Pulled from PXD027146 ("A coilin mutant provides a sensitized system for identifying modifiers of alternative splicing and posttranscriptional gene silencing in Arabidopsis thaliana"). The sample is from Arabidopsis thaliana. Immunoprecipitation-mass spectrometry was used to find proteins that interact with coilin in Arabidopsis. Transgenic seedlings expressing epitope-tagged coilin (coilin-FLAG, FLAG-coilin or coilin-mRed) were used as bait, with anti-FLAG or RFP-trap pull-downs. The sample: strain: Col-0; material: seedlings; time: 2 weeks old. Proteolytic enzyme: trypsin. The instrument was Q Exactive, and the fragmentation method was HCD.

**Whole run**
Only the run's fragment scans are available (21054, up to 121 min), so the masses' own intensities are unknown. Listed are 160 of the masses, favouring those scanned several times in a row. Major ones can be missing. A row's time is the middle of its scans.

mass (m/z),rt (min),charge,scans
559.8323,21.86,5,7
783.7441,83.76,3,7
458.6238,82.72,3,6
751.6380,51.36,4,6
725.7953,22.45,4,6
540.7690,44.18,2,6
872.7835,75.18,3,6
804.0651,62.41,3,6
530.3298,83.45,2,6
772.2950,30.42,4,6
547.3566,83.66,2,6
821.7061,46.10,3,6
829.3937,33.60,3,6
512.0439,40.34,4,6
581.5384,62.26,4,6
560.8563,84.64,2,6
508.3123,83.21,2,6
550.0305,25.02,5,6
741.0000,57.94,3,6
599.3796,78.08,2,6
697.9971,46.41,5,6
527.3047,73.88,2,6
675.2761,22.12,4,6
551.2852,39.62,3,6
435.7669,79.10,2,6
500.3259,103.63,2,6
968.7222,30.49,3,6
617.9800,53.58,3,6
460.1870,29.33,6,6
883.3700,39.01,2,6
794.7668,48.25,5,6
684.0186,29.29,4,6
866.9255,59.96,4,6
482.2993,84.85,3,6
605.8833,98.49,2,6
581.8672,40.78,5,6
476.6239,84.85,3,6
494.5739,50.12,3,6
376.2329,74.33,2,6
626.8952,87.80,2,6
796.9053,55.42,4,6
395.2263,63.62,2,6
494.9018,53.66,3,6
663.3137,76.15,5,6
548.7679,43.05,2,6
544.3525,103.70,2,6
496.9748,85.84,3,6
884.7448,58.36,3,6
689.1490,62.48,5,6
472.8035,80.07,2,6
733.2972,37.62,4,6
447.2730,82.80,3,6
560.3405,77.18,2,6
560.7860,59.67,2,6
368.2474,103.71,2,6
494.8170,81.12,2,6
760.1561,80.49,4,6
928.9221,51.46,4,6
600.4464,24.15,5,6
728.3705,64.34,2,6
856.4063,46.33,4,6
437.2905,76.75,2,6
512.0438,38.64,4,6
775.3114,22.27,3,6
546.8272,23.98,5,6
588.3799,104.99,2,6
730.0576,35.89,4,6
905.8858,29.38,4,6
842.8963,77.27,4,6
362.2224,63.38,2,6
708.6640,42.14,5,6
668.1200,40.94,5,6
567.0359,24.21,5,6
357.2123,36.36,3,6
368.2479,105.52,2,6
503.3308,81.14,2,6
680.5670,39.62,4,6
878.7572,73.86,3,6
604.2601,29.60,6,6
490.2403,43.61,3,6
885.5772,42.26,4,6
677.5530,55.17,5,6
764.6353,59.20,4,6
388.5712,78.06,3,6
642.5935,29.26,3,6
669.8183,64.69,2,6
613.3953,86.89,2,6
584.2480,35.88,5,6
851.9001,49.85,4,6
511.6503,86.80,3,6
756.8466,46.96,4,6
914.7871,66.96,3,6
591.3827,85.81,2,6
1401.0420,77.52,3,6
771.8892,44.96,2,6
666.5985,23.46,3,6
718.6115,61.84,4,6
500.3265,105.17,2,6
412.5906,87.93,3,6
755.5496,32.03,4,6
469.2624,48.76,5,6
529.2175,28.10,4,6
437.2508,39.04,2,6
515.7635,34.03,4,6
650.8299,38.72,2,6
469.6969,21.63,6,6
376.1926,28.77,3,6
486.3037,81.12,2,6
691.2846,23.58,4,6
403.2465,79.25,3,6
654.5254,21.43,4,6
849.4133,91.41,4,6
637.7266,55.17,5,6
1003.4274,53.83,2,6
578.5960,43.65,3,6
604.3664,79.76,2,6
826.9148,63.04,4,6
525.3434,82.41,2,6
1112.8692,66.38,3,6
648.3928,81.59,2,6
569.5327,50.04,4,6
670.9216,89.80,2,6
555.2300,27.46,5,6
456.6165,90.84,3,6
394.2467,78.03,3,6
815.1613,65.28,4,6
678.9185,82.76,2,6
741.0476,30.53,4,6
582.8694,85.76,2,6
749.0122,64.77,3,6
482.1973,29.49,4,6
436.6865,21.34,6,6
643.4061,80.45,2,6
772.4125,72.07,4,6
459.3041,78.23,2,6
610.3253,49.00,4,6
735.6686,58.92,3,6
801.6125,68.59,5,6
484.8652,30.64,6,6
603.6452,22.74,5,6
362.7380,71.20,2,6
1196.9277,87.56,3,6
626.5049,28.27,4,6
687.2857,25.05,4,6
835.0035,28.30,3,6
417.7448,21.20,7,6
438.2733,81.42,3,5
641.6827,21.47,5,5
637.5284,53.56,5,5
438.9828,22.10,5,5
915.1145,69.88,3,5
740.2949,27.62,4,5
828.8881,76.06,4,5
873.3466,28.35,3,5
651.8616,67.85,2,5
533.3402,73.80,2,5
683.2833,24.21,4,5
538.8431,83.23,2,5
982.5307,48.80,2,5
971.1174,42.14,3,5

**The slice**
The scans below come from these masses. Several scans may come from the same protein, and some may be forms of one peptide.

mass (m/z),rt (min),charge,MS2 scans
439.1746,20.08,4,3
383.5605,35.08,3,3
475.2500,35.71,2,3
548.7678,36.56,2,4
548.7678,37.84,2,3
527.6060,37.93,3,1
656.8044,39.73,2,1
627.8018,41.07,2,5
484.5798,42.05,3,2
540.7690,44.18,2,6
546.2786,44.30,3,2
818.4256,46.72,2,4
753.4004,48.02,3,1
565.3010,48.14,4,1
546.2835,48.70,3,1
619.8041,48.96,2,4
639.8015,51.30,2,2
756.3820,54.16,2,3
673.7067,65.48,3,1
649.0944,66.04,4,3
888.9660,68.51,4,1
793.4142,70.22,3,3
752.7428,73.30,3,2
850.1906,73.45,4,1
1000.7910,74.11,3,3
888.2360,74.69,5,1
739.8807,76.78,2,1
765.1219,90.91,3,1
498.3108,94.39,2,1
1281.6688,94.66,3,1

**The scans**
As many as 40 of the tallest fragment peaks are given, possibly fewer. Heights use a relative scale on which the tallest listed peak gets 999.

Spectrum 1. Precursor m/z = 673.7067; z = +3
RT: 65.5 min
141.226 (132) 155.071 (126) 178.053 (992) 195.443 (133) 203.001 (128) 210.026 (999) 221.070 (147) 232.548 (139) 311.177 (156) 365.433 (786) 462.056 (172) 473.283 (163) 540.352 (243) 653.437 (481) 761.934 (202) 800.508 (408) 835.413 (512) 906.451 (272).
Leading candidate: KAGALVIFVVDASGSMALNR (fairly high, 90%)
Marked peaks:
| m/z | ion |
|---|---|
| 835.413 | y8 |
| 653.437 | b7 |
| 800.508 | b8 |
| 906.451 | y9 |
| 540.352 | b6 |
| 473.283 | y4 |

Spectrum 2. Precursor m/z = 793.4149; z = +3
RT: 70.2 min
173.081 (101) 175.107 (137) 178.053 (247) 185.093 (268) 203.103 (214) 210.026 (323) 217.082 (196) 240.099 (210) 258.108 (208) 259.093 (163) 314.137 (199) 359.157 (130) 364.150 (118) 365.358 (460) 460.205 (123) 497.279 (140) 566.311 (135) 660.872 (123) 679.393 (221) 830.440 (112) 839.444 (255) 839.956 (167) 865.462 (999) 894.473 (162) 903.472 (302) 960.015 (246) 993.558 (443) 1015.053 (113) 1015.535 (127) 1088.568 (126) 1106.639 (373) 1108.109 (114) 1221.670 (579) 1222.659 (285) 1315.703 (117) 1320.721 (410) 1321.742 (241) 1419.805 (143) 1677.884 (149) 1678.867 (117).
Leading candidate: TTEQLQEEVVDLKGELFMLR (high, 99%)
Marked peaks:
| m/z | ion |
|---|---|
| 865.462 | y7 |
| 1221.670 | y10 |
| 993.558 | y8 |
| 1320.721 | y11 |
| 1106.639 | y9 |
| 903.472 | y15²⁺ |
| 185.093 | b2-H2O |
| 839.444 | y14²⁺ |
| 960.015 | y16²⁺ |
| 679.393 | y5 |
| 203.103 | b2 |
| 240.099 | internal EQ-H2O |
| 258.108 | internal EQ |
| 314.137 | b3-H2O |
| 259.093 | internal EE |
| 894.473 | y15-H2O²⁺ |
| 1677.884 | y14 |
| 1419.805 | y12 |
| 497.279 | y8²⁺ |
| 175.107 | a2 |
| 566.311 | y4 |
| 359.157 | internal TEQ |
| 1015.535 | y17-NH3²⁺ |
| 1088.568 | y18²⁺ |
| 460.205 | b4 |
| 660.872 | y11²⁺ |
| 1015.053 | y17-H2O²⁺ |
| 830.440 | y14-H2O²⁺ |

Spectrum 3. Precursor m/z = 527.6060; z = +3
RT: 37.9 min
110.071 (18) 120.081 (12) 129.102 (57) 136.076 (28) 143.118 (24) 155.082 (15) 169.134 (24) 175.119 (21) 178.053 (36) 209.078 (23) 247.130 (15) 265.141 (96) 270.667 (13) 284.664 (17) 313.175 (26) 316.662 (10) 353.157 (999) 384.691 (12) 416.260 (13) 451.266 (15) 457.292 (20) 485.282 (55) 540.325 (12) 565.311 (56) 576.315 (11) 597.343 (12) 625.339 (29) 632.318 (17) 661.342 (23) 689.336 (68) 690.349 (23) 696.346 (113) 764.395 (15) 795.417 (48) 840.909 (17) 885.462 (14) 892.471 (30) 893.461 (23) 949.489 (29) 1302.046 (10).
Leading candidate: LRGSAM[Oxidation]GPVMNYLR (high, 99%)
Marked peaks:
| m/z | ion |
|---|---|
| 696.346 | y5 |
| 689.336 | b7 |
| 565.311 | y4 |
| 485.282 | b5 |
| 795.417 | y6 |
| 892.471 | y7 |
| 949.489 | y8 |
| 625.339 | b7-CH4SO |
| 136.076 | imm Y |
| 661.342 | a7 |
| 175.119 | y1 |
| 632.318 | b6 |
| 451.266 | y3 |
| 885.462 | b9 |
| 384.691 | b8-H2O²⁺ |
| 316.662 | b6²⁺ |

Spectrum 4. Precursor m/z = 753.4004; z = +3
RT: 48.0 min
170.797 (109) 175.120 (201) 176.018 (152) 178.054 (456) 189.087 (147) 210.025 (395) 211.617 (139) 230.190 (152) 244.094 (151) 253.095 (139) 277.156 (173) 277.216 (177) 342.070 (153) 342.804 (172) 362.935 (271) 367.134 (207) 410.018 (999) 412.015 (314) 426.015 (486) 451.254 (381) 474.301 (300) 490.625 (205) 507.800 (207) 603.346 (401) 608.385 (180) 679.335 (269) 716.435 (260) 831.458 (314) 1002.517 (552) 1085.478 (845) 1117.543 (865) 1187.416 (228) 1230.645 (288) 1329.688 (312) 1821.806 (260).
Leading candidate: SEKVKDEIVLDGNDIELVSR (fairly high, 90%)
Marked peaks:
| m/z | ion |
|---|---|
| 1117.543 | y10 |
| 1002.517 | y9 |
| 603.346 | y5 |
| 831.458 | y7 |
| 1329.688 | y12 |
| 474.301 | y4 |
| 1230.645 | y11 |
| 716.435 | y6 |
| 175.120 | y1 |
| 189.087 | a2 |

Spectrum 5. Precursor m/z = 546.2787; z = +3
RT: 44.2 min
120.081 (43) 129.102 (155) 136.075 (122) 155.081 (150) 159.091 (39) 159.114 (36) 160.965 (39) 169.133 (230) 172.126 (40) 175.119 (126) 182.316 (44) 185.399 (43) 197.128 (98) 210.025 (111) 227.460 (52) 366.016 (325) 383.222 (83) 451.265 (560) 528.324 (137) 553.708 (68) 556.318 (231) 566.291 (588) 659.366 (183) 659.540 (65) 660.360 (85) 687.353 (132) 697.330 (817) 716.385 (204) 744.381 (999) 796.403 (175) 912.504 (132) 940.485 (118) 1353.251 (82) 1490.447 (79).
Leading candidate: ALRGSAMGPVMN[Deamidated]YLR (high, 99%)
Marked peaks:
| m/z | ion |
|---|---|
| 744.381 | b8 |
| 697.330 | y5 |
| 566.291 | y4 |
| 451.265 | y3 |
| 556.318 | b6 |
| 169.133 | internal PV-CO |
| 716.385 | a8 |
| 659.366 | a7 |
| 796.403 | y6 |
| 155.081 | internal GP |
| 528.324 | a6 |
| 687.353 | b7 |
| 175.119 | y1 |
| 136.075 | imm Y |
| 197.128 | internal PV |

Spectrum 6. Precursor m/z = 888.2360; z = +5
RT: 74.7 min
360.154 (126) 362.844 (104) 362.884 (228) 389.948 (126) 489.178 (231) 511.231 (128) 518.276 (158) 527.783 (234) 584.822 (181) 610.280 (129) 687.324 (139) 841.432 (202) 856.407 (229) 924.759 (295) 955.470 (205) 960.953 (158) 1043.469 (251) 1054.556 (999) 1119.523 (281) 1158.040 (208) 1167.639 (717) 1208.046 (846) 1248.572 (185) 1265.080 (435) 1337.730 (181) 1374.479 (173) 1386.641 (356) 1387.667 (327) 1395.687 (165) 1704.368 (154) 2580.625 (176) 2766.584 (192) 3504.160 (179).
Leading candidate: VVLQRDDVELVAVNDPFITTEYMTYMFKYDSVHGQWK (fairly high, 90%)
Marked peaks:
| m/z | ion |
|---|---|
| 1054.556 | b9 |
| 1208.046 | y19²⁺ |
| 1167.639 | b10 |
| 1386.641 | y22²⁺ |
| 924.759 | y22³⁺ |
| 1119.523 | y9 |
| 527.783 | b9²⁺ |
| 841.432 | y7 |
| 1337.730 | b12 |
| 518.276 | y4 |
| 960.953 | y15²⁺ |
| 360.154 | internal DPF |

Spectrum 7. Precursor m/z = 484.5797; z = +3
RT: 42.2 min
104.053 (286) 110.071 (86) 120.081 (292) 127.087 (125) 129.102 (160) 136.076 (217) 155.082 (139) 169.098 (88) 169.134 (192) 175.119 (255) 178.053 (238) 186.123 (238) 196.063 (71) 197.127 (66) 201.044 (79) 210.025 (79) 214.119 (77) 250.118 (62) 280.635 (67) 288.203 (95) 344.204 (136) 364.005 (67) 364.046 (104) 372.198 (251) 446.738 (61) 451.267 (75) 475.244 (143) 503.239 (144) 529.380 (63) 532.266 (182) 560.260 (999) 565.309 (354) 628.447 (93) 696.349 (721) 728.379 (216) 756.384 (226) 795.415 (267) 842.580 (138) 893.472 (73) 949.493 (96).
Against scan 3, the neutral mass is about 129.08 Da lighter. Shared peaks include scan 3's y1, y3, y4, y5, y6 and y8. Shifted by that mass: scan 3's b6 to 503.239 (b5 here), b7 to 560.260 (b6 here), b9 to 756.384 (b8 here).
Leading candidate: RGSAMGPVMNYLR (high, 99%)
Marked peaks:
| m/z | ion |
|---|---|
| 560.260 | b6 |
| 696.349 | y5 |
| 565.309 | y4 |
| 104.053 | imm M |
| 795.415 | y6 |
| 175.119 | y1 |
| 372.198 | b4 |
| 756.384 | b8 |
| 136.076 | imm Y |
| 169.134 | internal PV-CO |
| 532.266 | a6 |
| 503.239 | b5 |
| 475.244 | a5 |
| 155.082 | internal GP |
| 344.204 | a4 |
| 127.087 | internal GP-CO |
| 949.493 | y8 |
| 288.203 | y2 |
| 451.267 | y3 |
| 280.635 | b6²⁺ |
| 197.127 | internal PV |
| 446.738 | y7²⁺ |

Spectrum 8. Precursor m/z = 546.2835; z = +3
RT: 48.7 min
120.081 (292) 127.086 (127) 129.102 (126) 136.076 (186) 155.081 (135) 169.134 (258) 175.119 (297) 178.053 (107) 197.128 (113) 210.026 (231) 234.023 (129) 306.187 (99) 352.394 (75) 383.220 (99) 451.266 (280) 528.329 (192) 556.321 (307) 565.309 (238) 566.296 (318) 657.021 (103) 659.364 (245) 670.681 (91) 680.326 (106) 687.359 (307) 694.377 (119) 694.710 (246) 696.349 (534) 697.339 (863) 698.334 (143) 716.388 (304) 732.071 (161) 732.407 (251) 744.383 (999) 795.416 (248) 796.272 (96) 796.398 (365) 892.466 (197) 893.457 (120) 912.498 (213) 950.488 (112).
The same precursor as scan 5, but 5 min later. Shared peaks include scan 5's b6, b7, b8, y1, y3, y4, y5 and y6.
Leading candidate: ALRGSAMGPVMN[Deamidated]YLR (fairly high, 85%) or ALRGSAMGPVMNYLR selected as M+1 (very low, 10%)
Either deamidation, or the instrument picked a heavier isotope.
Marked peaks (top candidate):
| m/z | ion |
|---|---|
| 744.383 | b8 |
| 697.339 | y5 |
| 796.398 | y6 |
| 566.296 | y4 |
| 556.321 | b6 |
| 687.359 | b7 |
| 716.388 | a8 |
| 175.119 | y1 |
| 451.266 | y3 |
| 169.134 | internal PV-CO |
| 659.364 | a7 |
| 528.329 | a6 |
| 136.076 | imm Y |
| 155.081 | internal GP |
| 127.086 | internal GP-CO |
| 893.457 | y7 |
| 197.128 | internal PV |
| 950.488 | y8 |

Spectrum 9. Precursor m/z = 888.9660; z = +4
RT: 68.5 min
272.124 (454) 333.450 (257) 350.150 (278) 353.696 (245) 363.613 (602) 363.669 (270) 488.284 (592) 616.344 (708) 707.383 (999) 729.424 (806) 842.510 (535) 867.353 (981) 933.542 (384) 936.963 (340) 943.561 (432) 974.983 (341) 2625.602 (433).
Leading candidate: AAEIFSNKKVSGEVPWFGIEQEYTLLQQNVK (low, 60%)
Marked peaks:
| m/z | ion |
|---|---|
| 729.424 | y6 |
| 616.344 | y5 |
| 488.284 | y4 |
| 842.510 | y7 |
| 272.124 | b3 |
| 943.561 | y8 |

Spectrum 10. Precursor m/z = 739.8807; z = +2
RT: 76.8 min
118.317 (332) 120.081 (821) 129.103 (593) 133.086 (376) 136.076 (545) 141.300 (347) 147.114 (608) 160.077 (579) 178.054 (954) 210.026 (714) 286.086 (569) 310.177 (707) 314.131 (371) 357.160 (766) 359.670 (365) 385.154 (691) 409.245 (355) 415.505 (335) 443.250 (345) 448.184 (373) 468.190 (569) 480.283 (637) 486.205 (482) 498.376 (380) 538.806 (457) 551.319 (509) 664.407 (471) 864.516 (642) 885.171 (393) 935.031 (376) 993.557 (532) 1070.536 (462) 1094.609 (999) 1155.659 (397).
Leading candidate: C[Pyro-carbamidomethyl]AAVTETVLAAVYK (medium, 70%)
Marked peaks:
| m/z | ion |
|---|---|
| 1094.609 | y10 |
| 357.160 | a4 |
| 310.177 | y2 |
| 385.154 | b4 |
| 864.516 | y8 |
| 480.283 | y4 |
| 147.114 | y1 |
| 129.103 | y1-H2O |
| 286.086 | b3 |
| 468.190 | b5-H2O |
| 136.076 | imm Y |
| 993.557 | y9 |
| 551.319 | y5 |
| 486.205 | b5 |
| 664.407 | y6 |
| 1070.536 | b11 |
| 538.806 | y10-H2O²⁺ |
| 409.245 | y3 |
| 443.250 | internal ETVL |

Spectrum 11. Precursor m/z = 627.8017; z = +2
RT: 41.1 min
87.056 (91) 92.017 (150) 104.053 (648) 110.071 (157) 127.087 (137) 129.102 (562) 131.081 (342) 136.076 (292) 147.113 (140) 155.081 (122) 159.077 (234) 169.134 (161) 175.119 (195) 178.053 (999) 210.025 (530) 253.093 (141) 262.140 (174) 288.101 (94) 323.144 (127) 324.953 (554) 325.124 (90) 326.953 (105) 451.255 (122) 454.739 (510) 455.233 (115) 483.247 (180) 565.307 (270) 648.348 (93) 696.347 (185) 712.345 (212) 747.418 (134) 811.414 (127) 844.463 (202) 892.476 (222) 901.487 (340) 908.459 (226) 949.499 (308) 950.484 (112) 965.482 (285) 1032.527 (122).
Compared with scan 3, this peptide measures about 326.21 Da lighter. Recurring here: that scan's y1 and y4. Shifted by that mass: scan 3's b5 to 159.077 (b2 here).
Leading candidate: SAMGPVM[Oxidation]NYLR (high, 98%)
Marked peaks:
| m/z | ion |
|---|---|
| 104.053 | imm M |
| 454.739 | y7²⁺ |
| 131.081 | a2 |
| 901.487 | y8-CH4SO |
| 136.076 | imm Y |
| 965.482 | y8 |
| 565.307 | y4 |
| 159.077 | b2 |
| 908.459 | y7 |
| 712.345 | y5 |
| 844.463 | y7-CH4SO |
| 175.119 | y1 |
| 483.247 | y8²⁺ |
| 747.418 | y6-CH4SO |
| 811.414 | y6 |
| 1032.527 | y9-CH4SO |
| 648.348 | y5-CH4SO |
| 87.056 | imm N |

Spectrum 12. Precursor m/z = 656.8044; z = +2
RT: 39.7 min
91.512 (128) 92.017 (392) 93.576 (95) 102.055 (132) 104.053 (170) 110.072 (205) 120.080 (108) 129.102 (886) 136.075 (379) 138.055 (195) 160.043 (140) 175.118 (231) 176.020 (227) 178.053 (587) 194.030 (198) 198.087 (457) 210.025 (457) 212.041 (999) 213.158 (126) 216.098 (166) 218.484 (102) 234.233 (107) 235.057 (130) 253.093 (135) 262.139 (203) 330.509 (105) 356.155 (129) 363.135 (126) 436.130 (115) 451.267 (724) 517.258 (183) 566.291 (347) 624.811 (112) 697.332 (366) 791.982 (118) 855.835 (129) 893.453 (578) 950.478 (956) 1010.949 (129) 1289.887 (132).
Against scan 5, this peptide measures about 324.22 Da lighter. The peaks in common include scan 5's y1, y3, y4 and y5. Moved by the same mass: scan 5's b7 to 363.135 (b4 here).
Leading candidate: GSAM[Oxidation]GPVMN[Deamidated]YLR (high, 99%)
Marked peaks:
| m/z | ion |
|---|---|
| 950.478 | y8 |
| 451.267 | y3 |
| 893.453 | y7 |
| 198.087 | b3-H2O |
| 136.075 | imm Y |
| 697.332 | y5 |
| 566.291 | y4 |
| 175.118 | y1 |
| 104.053 | imm M |
| 216.098 | b3 |
| 356.155 | b5-CH4SO |
| 363.135 | b4 |

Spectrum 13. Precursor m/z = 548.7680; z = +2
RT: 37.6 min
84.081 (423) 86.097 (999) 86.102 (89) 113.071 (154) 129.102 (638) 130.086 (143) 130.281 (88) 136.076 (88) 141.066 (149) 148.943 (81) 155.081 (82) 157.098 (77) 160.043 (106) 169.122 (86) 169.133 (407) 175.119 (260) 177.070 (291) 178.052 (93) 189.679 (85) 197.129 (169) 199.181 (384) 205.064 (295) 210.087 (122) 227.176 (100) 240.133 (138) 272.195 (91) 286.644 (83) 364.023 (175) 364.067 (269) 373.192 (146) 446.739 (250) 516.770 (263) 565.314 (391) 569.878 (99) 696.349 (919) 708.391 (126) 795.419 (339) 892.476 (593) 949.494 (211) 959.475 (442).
Relative to scan 3, this peptide measures about 484.27 Da lighter. Shared peaks include that scan's y1, y4, y5, y6, y7 and y8. Shifted by that mass: scan 3's b7 to 205.064 (b2 here).
Leading candidate: M[Oxidation]GPVMNYLR (high, 99%)
Marked peaks:
| m/z | ion |
|---|---|
| 86.097 | imm L/I |
| 696.349 | y5 |
| 892.476 | y7 |
| 169.133 | internal PV-CO |
| 565.314 | y4 |
| 795.419 | y6 |
| 205.064 | b2 |
| 177.070 | a2 |
| 516.770 | prec-CH4SO²⁺ |
| 175.119 | y1 |
| 446.739 | y7²⁺ |
| 949.494 | y8 |
| 197.129 | internal PV |
| 141.066 | b2-CH4SO |
| 136.076 | imm Y |
| 155.081 | internal GP |

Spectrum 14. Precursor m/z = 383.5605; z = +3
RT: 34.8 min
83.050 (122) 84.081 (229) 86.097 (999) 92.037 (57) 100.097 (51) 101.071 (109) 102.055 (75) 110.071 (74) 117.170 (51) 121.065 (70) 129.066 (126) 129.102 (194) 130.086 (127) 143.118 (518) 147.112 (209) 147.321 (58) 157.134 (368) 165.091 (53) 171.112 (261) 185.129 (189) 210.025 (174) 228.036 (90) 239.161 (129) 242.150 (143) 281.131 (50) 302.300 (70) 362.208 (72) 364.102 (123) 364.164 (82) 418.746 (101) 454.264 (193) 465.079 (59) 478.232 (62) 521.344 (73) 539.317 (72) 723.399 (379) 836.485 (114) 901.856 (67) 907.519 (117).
Leading candidate: AGIALSDKFVK (high, 99%)
Marked peaks:
| m/z | ion |
|---|---|
| 86.097 | imm L/I |
| 143.118 | internal GI-CO |
| 723.399 | y6 |
| 157.134 | internal IA-CO |
| 171.112 | internal GI |
| 84.081 | imm K-NH3 |
| 147.112 | y1 |
| 129.102 | y1-H2O |
| 454.264 | y8²⁺ |
| 185.129 | internal IA |
| 242.150 | b3 |
| 130.086 | y1-NH3 |
| 129.066 | b2 |
| 907.519 | y8 |
| 836.485 | y7 |
| 101.071 | a2 |
| 418.746 | y7²⁺ |
| 521.344 | y4 |
| 539.317 | y10²⁺ |
| 362.208 | y6²⁺ |

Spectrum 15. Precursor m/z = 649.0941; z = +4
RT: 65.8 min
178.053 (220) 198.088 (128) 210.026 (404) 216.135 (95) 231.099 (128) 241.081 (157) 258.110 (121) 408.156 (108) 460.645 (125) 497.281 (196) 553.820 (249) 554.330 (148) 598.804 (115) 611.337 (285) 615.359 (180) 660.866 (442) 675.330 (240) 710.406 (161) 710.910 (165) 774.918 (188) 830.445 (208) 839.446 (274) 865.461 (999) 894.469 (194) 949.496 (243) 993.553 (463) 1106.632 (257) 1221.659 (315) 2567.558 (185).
Against scan 2, the neutral mass is about 215.12 Da heavier. The peaks in common include that scan's y7, y8, y8²⁺, y9, y10, y11²⁺ and y14²⁺. Moved by the same mass: scan 2's b4 to 675.330 (b6 here).
Leading candidate: SKTTEQLQEEVVDLKGELFMLR (fairly high, 90%)
Marked peaks:
| m/z | ion |
|---|---|
| 865.461 | y7 |
| 993.553 | y8 |
| 660.866 | y11²⁺ |
| 1221.659 | y10 |
| 611.337 | y10²⁺ |
| 839.446 | y14²⁺ |
| 1106.632 | y9 |
| 553.820 | y9²⁺ |
| 675.330 | b6 |
| 830.445 | y14-H2O²⁺ |
| 497.281 | y8²⁺ |
| 894.469 | y15-H2O²⁺ |
| 774.918 | y13²⁺ |
| 710.910 | y12²⁺ isotope |
| 710.406 | y12²⁺ |
| 231.099 | internal TE |
| 258.110 | internal EQ |
| 216.135 | b2 |

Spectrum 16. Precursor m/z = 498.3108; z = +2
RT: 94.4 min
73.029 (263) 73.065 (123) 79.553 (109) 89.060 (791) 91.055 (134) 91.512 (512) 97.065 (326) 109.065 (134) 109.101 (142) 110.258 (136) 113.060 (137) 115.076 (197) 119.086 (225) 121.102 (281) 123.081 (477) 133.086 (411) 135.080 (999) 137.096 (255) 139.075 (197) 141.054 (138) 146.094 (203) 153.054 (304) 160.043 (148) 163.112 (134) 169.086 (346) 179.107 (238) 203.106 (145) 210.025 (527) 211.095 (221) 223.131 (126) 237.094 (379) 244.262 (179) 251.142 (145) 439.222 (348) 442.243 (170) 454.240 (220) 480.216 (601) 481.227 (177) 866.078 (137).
Leading candidate: unassigned

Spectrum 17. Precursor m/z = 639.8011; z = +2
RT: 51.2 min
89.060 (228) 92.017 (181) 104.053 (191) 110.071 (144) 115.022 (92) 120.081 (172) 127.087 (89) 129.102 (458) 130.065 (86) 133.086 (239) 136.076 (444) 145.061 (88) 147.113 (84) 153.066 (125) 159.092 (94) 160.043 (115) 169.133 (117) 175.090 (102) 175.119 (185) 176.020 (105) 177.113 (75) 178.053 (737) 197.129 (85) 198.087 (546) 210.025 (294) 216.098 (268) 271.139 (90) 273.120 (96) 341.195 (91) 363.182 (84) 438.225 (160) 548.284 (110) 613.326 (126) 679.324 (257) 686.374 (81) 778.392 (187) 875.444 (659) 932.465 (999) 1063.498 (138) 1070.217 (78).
Leading candidate: GSAMGPVMN[Ammonia-loss]YLR (medium, 70%)
Marked peaks:
| m/z | ion |
|---|---|
| 932.465 | y8 |
| 875.444 | y7 |
| 198.087 | b3-H2O |
| 136.076 | imm Y |
| 216.098 | b3 |
| 679.324 | y5 |
| 104.053 | imm M |
| 778.392 | y6 |
| 175.119 | y1 |
| 438.225 | y7²⁺ |
| 1063.498 | y9 |
| 169.133 | internal PV-CO |
| 548.284 | y4 |
| 145.061 | b2 |
| 197.129 | internal PV |

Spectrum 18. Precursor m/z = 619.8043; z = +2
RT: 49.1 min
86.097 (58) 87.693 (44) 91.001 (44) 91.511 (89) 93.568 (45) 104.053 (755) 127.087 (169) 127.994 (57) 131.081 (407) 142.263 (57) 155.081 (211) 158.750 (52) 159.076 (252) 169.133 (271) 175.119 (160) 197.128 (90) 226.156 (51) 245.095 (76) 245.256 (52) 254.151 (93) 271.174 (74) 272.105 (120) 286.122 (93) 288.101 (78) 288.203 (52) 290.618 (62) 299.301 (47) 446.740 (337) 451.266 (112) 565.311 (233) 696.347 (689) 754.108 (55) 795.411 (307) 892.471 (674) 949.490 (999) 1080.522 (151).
Against scan 11, this peptide measures about 15.99 Da lighter. Recurring here: scan 11's b2, y1 and y4. Moved by the same mass, divided by the ion's charge: that scan's y5 to 696.347, y6 to 795.411, y7 to 892.471, y7²⁺ to 446.740, y8 to 949.490.
Leading candidate: SAMGPVMNYLR (high, 99%)
Marked peaks:
| m/z | ion |
|---|---|
| 949.490 | y8 |
| 104.053 | imm M |
| 696.347 | y5 |
| 892.471 | y7 |
| 131.081 | a2 |
| 446.740 | y7²⁺ |
| 795.411 | y6 |
| 169.133 | internal PV-CO |
| 159.076 | b2 |
| 565.311 | y4 |
| 155.081 | internal GP |
| 127.087 | internal GP-CO |
| 175.119 | y1 |
| 1080.522 | y9 |
| 272.105 | b3-H2O |
| 451.266 | y3 |
| 286.122 | internal MGP |
| 254.151 | internal GPV |
| 197.128 | internal PV |
| 271.174 | y2-NH3 |
| 86.097 | imm L/I |
| 288.203 | y2 |

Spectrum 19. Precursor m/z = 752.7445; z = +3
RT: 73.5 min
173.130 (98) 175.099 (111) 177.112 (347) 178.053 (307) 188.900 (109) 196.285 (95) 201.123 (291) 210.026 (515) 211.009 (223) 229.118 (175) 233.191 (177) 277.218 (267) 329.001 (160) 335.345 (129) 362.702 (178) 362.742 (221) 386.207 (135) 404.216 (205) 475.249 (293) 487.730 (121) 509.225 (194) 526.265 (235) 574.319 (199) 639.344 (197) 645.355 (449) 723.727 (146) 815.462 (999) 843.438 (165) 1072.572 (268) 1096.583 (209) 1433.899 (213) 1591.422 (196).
Leading candidate: VEPGSNVAIFGLGTVGLAVAEGAK (fairly high, 90%)
Marked peaks:
| m/z | ion |
|---|---|
| 815.462 | y9 |
| 645.355 | y7 |
| 475.249 | y5 |
| 201.123 | a2 |
| 526.265 | internal PGSNVA |
| 404.216 | y4 |
| 574.319 | y6 |
| 229.118 | b2 |
| 386.207 | y4-H2O |

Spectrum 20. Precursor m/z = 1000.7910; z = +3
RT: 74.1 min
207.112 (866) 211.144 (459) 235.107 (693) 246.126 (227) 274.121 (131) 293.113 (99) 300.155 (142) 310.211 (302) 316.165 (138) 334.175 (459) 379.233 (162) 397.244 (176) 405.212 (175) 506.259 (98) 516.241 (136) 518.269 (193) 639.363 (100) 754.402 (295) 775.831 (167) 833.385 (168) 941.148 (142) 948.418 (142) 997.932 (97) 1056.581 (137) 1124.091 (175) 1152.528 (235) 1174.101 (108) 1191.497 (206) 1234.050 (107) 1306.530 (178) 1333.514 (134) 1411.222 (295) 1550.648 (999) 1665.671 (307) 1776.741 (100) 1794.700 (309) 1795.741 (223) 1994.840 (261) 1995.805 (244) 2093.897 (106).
Leading candidate: SFVAEYPIVSIEDPFDQDDWEHYAK (high, 99%)
Marked peaks:
| m/z | ion |
|---|---|
| 1550.648 | y12 |
| 207.112 | a2 |
| 235.107 | b2 |
| 211.144 | internal PI |
| 334.175 | b3 |
| 1794.700 | y14 |
| 1665.671 | y13 |
| 310.211 | internal PIV |
| 1994.840 | y16 |
| 1152.528 | y19²⁺ |
| 1191.497 | y9 |
| 518.269 | y4 |
| 1306.530 | y10 |
| 397.244 | internal PIVS |
| 405.212 | b4 |
| 833.385 | y6 |
| 775.831 | y12²⁺ |
| 300.155 | internal VAE |
| 948.418 | y7 |
| 316.165 | b3-H2O |
| 516.241 | b5-H2O |
| 1234.050 | y20²⁺ |
| 2093.897 | y17 |
| 1776.741 | y14-H2O |
| 293.113 | internal EY |
| 997.932 | y16²⁺ |

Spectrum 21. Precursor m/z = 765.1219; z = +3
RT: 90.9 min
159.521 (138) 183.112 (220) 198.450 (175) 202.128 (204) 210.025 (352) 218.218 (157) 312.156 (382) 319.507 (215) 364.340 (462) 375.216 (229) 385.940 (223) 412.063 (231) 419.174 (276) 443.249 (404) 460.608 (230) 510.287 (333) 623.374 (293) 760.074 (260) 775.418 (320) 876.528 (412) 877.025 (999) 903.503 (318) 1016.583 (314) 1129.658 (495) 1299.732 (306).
Leading candidate: VTELVPLVAEILIKEFGAVPR (fairly high, 90%)
Marked peaks:
| m/z | ion |
|---|---|
| 1129.658 | y10 |
| 876.528 | y16²⁺ |
| 443.249 | b4 |
| 312.156 | b3-H2O |
| 775.418 | y7 |
| 903.503 | y8 |
| 1016.583 | y9 |
| 623.374 | internal PLVAEI |
| 183.112 | b2-H2O |

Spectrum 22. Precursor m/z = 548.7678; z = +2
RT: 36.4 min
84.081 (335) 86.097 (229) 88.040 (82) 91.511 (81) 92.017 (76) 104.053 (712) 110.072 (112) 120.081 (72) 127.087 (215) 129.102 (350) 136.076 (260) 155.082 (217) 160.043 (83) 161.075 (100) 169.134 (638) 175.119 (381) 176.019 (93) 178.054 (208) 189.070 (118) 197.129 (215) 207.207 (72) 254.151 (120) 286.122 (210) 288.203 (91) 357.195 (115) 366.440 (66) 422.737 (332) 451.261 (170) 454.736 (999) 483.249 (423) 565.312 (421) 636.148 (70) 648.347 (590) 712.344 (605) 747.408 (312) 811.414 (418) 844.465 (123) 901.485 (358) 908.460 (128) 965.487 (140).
Against scan 11, this peptide measures about 158.07 Da lighter. Shared peaks include scan 11's y1, y4, y5, y6, y7, y7²⁺, y8 and y8²⁺.
Leading candidate: MGPVM[Oxidation]NYLR (high, 99%)
Marked peaks:
| m/z | ion |
|---|---|
| 454.736 | y7²⁺ |
| 104.053 | imm M |
| 169.134 | internal PV-CO |
| 712.344 | y5 |
| 648.347 | y5-CH4SO |
| 483.249 | y8²⁺ |
| 565.312 | y4 |
| 811.414 | y6 |
| 175.119 | y1 |
| 901.485 | y8-CH4SO |
| 422.737 | y7-CH4SO²⁺ |
| 136.076 | imm Y |
| 86.097 | imm L/I |
| 155.082 | internal GP |
| 127.087 | internal GP-CO |
| 197.129 | internal PV |
| 286.122 | b3 |
| 451.261 | y3 |
| 965.487 | y8 |
| 908.460 | y7 |
| 844.465 | y7-CH4SO |
| 254.151 | internal GPV |
| 189.070 | b2 |
| 161.075 | a2 |
| 288.203 | y2 |

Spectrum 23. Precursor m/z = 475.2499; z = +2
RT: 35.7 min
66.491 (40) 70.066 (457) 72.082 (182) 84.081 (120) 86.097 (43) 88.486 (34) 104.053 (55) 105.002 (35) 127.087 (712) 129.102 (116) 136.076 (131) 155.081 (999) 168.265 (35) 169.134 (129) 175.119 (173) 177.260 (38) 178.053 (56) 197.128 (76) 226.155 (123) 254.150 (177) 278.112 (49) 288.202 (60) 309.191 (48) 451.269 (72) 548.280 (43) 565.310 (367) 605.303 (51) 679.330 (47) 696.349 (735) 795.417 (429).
Compared with scan 18, this peptide measures about 289.11 Da lighter. Shared peaks include scan 18's y1, y2, y3, y4, y5 and y6.
Leading candidate: GPVMNYLR (high, 99%)
Marked peaks:
| m/z | ion |
|---|---|
| 155.081 | b2 |
| 696.349 | y5 |
| 127.087 | a2 |
| 70.066 | imm P |
| 795.417 | y6 |
| 565.310 | y4 |
| 72.082 | imm V |
| 254.150 | b3 |
| 175.119 | y1 |
| 136.076 | imm Y |
| 169.134 | internal PV-CO |
| 226.155 | a3 |
| 197.128 | internal PV |
| 451.269 | y3 |
| 288.202 | y2 |
| 104.053 | imm M |
| 278.112 | internal NY |
| 548.280 | y4-NH3 |
| 86.097 | imm L/I |

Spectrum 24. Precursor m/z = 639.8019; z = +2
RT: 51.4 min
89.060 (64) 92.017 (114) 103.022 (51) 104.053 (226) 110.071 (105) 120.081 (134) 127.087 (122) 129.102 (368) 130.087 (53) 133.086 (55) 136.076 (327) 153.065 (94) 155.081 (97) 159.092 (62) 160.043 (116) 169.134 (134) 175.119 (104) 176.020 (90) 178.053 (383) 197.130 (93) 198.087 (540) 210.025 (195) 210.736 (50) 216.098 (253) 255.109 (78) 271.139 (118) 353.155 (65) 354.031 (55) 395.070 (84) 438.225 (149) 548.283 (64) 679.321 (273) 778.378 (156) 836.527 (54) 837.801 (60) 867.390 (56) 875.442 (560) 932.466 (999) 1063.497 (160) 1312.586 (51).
Leading candidate: GSAMGPVMN[Ammonia-loss]YLR (medium, 70%)
Marked peaks:
| m/z | ion |
|---|---|
| 932.466 | y8 |
| 875.442 | y7 |
| 198.087 | b3-H2O |
| 136.076 | imm Y |
| 679.321 | y5 |
| 216.098 | b3 |
| 104.053 | imm M |
| 1063.497 | y9 |
| 438.225 | y7²⁺ |
| 169.134 | internal PV-CO |
| 127.087 | internal GP-CO |
| 175.119 | y1 |
| 155.081 | internal GP |
| 197.130 | internal PV |
| 548.283 | y4 |

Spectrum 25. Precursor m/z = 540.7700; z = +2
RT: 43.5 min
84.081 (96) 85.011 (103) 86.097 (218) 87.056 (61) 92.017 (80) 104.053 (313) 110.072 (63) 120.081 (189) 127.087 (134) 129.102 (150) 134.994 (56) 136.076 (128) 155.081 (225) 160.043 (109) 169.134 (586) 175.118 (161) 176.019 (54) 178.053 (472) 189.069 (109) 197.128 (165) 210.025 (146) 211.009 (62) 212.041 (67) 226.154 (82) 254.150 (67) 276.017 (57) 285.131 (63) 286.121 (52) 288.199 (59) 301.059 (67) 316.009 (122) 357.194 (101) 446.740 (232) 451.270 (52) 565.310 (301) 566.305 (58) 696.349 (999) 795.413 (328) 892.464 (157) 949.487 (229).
Compared with scan 22, this peptide measures about 16.00 Da lighter. Shared peaks include that scan's b2, b3, y1, y2, y3 and y4. Shifted by that mass, divided by the ion's charge: scan 22's y5 to 696.349, y6 to 795.413, y7 to 892.464, y7²⁺ to 446.740, y8 to 949.487.
Leading candidate: MGPVMNYLR (high, 99%)
Marked peaks:
| m/z | ion |
|---|---|
| 696.349 | y5 |
| 169.134 | internal PV-CO |
| 795.413 | y6 |
| 104.053 | imm M |
| 565.310 | y4 |
| 446.740 | y7²⁺ |
| 949.487 | y8 |
| 155.081 | internal GP |
| 86.097 | imm L/I |
| 197.128 | internal PV |
| 175.118 | y1 |
| 892.464 | y7 |
| 127.087 | internal GP-CO |
| 136.076 | imm Y |
| 189.069 | b2 |
| 254.150 | internal GPV |
| 87.056 | imm N |
| 288.199 | y2 |
| 451.270 | y3 |
| 286.121 | b3 |

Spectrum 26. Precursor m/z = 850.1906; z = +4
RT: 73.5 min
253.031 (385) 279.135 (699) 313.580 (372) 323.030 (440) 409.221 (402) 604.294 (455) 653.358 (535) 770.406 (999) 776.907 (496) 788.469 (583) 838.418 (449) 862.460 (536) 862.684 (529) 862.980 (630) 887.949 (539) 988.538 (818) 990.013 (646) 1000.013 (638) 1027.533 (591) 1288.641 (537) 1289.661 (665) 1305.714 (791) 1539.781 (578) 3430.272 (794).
Leading candidate: YNQLLRIEEELGSEAIYAGVNFRKPVEPY (low, 60%)
Marked peaks:
| m/z | ion |
|---|---|
| 770.406 | y13²⁺ |
| 1305.714 | y11 |
| 279.135 | y2 |
| 990.013 | y18-H2O²⁺ |
| 1539.781 | y13 |
| 1288.641 | b10 |
| 862.460 | y15²⁺ |
| 653.358 | y11²⁺ |
| 604.294 | y5 |

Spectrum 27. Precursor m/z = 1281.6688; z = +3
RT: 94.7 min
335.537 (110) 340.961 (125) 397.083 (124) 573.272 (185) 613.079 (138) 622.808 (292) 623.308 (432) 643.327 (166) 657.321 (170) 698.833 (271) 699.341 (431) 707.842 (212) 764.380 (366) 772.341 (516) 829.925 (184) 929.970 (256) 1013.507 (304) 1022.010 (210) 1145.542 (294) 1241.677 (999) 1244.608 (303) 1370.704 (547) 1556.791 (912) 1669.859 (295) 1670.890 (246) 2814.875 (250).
Leading candidate: RPASNMDPYIVTSLLAETTLLWEPTLEAEALAAQK (fairly high, 90%)
Marked peaks:
| m/z | ion |
|---|---|
| 1241.677 | y12 |
| 1556.791 | y14 |
| 1370.704 | y13 |
| 772.341 | b7 |
| 623.308 | b11²⁺ isotope |
| 764.380 | b14-H2O²⁺ |
| 1244.608 | b11 |
| 1669.859 | y15 |
| 1145.542 | b10 |
| 622.808 | b11²⁺ |
| 929.970 | b17²⁺ |
| 707.842 | b13-H2O²⁺ |
| 1022.010 | b19-H2O²⁺ |
| 573.272 | b10²⁺ |
| 829.925 | b15²⁺ |
| 657.321 | b6 |

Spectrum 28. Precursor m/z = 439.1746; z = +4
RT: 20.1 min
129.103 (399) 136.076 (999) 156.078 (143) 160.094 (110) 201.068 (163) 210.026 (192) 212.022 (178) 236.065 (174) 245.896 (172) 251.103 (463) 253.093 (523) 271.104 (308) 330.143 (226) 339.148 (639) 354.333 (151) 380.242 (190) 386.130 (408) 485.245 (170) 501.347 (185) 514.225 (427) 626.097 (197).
Leading candidate: not identified

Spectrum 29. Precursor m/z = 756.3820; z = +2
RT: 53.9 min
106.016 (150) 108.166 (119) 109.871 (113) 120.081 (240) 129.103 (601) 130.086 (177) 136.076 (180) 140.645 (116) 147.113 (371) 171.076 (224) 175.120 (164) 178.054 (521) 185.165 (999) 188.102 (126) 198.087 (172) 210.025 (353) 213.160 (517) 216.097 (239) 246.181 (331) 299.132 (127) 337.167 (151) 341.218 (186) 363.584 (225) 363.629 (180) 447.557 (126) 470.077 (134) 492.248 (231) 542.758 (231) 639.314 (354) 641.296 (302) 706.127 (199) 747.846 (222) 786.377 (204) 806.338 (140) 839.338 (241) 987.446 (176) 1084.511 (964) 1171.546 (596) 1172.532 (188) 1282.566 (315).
Leading candidate: LVQSPNSFFMDVK (high, 99%)
Marked peaks:
| m/z | ion |
|---|---|
| 185.165 | a2 |
| 1084.511 | y9 |
| 129.103 | y1-H2O |
| 1171.546 | y10 |
| 213.160 | b2 |
| 147.113 | y1 |
| 639.314 | y5 |
| 246.181 | y2 |
| 1282.566 | y11-NH3 |
| 641.296 | y11-H2O²⁺ |
| 120.081 | imm F |
| 216.097 | internal QS |
| 492.248 | y4 |
| 542.758 | y9²⁺ |
| 786.377 | y6 |
| 341.218 | b3 |
| 130.086 | y1-NH3 |
| 198.087 | internal QS-H2O |
| 299.132 | internal SPN |
| 188.102 | internal QS-CO |

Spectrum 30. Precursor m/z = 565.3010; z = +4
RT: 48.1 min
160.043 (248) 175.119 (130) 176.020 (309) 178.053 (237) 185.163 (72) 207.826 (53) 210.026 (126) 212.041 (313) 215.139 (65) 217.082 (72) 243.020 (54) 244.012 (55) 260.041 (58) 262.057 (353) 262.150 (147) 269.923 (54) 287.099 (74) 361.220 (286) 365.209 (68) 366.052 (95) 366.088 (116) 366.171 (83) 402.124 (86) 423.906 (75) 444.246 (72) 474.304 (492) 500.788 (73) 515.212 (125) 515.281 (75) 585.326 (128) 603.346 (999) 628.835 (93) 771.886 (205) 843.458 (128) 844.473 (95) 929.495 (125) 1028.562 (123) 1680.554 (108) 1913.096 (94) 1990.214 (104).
Same neutral mass as scan 4, at another charge and at about the same time. Recurring here: that scan's y1, y4 and y5.
Leading candidate: SEKVKDEIVLDGNDIELVSR (high, 99%)
Marked peaks:
| m/z | ion |
|---|---|
| 603.346 | y5 |
| 474.304 | y4 |
| 361.220 | y3 |
| 771.886 | b14²⁺ |
| 262.150 | y2 |
| 175.119 | y1 |
| 929.495 | b8 |
| 1028.562 | b9 |
| 628.835 | b11²⁺ |
| 402.124 | internal DGND |
| 287.099 | internal DGN |
| 217.082 | b2 |
| 444.246 | b4 |

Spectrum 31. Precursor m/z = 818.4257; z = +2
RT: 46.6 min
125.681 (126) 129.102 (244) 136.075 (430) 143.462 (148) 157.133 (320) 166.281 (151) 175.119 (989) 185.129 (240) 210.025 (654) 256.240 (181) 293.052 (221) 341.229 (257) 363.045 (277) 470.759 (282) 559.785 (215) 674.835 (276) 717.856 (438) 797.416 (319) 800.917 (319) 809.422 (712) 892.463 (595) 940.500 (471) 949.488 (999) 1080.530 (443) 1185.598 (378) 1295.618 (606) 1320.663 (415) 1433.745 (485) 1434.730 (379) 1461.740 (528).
Against scan 8, the neutral mass is about 0.99 Da lighter. The peaks in common include that scan's y1. Moved by the same mass: scan 8's y7 to 892.463, y8 to 949.488.
Leading candidate: ALRGSAMGPVMNYLR (high, 99%)
Marked peaks:
| m/z | ion |
|---|---|
| 949.488 | y8 |
| 175.119 | y1 |
| 809.422 | prec-H2O²⁺ |
| 1295.618 | y12 |
| 892.463 | y7 |
| 1461.740 | b14 |
| 1433.745 | a14 |
| 940.500 | b10 |
| 1080.530 | y9 |
| 717.856 | y13-NH3²⁺ |
| 136.075 | imm Y |
| 1185.598 | b12 |
| 157.133 | a2 |
| 470.759 | b10²⁺ |
| 674.835 | b13²⁺ |
| 341.229 | b3 |
| 185.129 | b2 |

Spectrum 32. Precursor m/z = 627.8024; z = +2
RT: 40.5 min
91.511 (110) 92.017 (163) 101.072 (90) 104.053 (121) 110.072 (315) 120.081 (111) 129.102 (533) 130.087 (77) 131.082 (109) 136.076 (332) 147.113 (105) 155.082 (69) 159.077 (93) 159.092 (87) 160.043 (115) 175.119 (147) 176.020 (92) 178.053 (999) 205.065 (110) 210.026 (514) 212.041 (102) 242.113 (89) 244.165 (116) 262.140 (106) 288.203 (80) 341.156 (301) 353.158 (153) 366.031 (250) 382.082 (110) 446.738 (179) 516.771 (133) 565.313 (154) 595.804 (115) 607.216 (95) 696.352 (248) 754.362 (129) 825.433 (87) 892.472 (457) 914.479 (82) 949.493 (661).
The same precursor as scan 11. A modification may sit on another residue here, which would move the fragments between the two sites. Shared peaks include that scan's b2, y1 and y4.
Leading candidate: SAM[Oxidation]GPVMNYLR (high, 99%)
Marked peaks:
| m/z | ion |
|---|---|
| 949.493 | y8 |
| 892.472 | y7 |
| 136.076 | imm Y |
| 696.352 | y5 |
| 446.738 | y7²⁺ |
| 565.313 | y4 |
| 175.119 | y1 |
| 104.053 | imm M |
| 595.804 | prec-CH4SO²⁺ |
| 131.082 | a2 |
| 159.077 | b2 |
| 242.113 | b3-CH4SO |
| 288.203 | y2 |

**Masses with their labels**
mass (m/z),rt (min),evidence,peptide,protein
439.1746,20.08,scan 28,unknown,-
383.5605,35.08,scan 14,AGIALSDKFVK,GAPC2 (or a close relative)
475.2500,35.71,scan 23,GPVMNYLR,COIL
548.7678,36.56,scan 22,MGPVM[Oxidation]NYLR,COIL
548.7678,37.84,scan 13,M[Oxidation]GPVMNYLR,COIL
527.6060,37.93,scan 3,LRGSAM[Oxidation]GPVMNYLR,COIL
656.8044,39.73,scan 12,GSAM[Oxidation]GPVMN[Deamidated]YLR,COIL
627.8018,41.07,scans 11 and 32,SAM[Oxidation]GPVMNYLR,COIL
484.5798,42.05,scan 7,RGSAMGPVMNYLR,COIL
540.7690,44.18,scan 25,MGPVMNYLR,COIL
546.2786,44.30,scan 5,ALRGSAMGPVMN[Deamidated]YLR,COIL
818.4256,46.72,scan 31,ALRGSAMGPVMNYLR,COIL
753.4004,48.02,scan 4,SEKVKDEIVLDGNDIELVSR,RPL9B
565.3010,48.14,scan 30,SEKVKDEIVLDGNDIELVSR,RPL9B
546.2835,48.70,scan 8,ALRGSAMGPVMN[Deamidated]YLR,COIL
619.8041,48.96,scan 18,SAMGPVMNYLR,COIL
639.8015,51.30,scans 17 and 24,GSAMGPVMN[Ammonia-loss]YLR (uncertain),"COIL, if the peptide is right"
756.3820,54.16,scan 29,LVQSPNSFFMDVK,RPS27A (or a close relative)
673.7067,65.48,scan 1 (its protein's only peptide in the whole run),KAGALVIFVVDASGSMALNR,CHLD (rests on one peptide)
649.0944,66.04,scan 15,SKTTEQLQEEVVDLKGELFMLR,RPL29
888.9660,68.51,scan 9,AAEIFSNKKVSGEVPWFGIEQEYTLLQQNVK (uncertain),"GLN2, if the peptide is right"
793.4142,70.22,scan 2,TTEQLQEEVVDLKGELFMLR,RPL29
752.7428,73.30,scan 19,VEPGSNVAIFGLGTVGLAVAEGAK,ADH2
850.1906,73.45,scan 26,YNQLLRIEEELGSEAIYAGVNFRKPVEPY (uncertain),"ENO2, if the peptide is right"
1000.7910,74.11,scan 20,SFVAEYPIVSIEDPFDQDDWEHYAK,ENO2
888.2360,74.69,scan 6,VVLQRDDVELVAVNDPFITTEYMTYMFKYDSVHGQWK,GAPC2 (or a close relative)
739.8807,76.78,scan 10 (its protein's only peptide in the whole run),C[Pyro-carbamidomethyl]AAVTETVLAAVYK (uncertain),"FBA5, if the peptide is right (rests on one peptide)"
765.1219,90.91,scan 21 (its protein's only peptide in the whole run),VTELVPLVAEILIKEFGAVPR,NIR1 (rests on one peptide)
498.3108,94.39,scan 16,unknown,-
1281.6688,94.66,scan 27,RPASNMDPYIVTSLLAETTLLWEPTLEAEALAAQK,GLN2

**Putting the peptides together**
- Scans 2 and 15: 2 peptides of Large ribosomal subunit protein uL29c (RPL29, Q9FJP3). These scans cover residues 72-93 of its 173 residues.
- Scans 3, 5, 7, 8, 11, 12, 13, 18, 22, 23, 25, 31 and 32: 7 peptides of Coilin (COIL, Q8RWK8). These scans cover residues 589-603 of its 608 residues. Scans 17 and 24 may belong here too.
- Scans 6 and 14: 2 peptides of Glyceraldehyde-3-phosphate dehydrogenase GAPC2, cytosolic (GAPC2, Q9FX54). These scans cover residues 23-59 and 303-313 of its 338 residues. Each could also come from a close relative.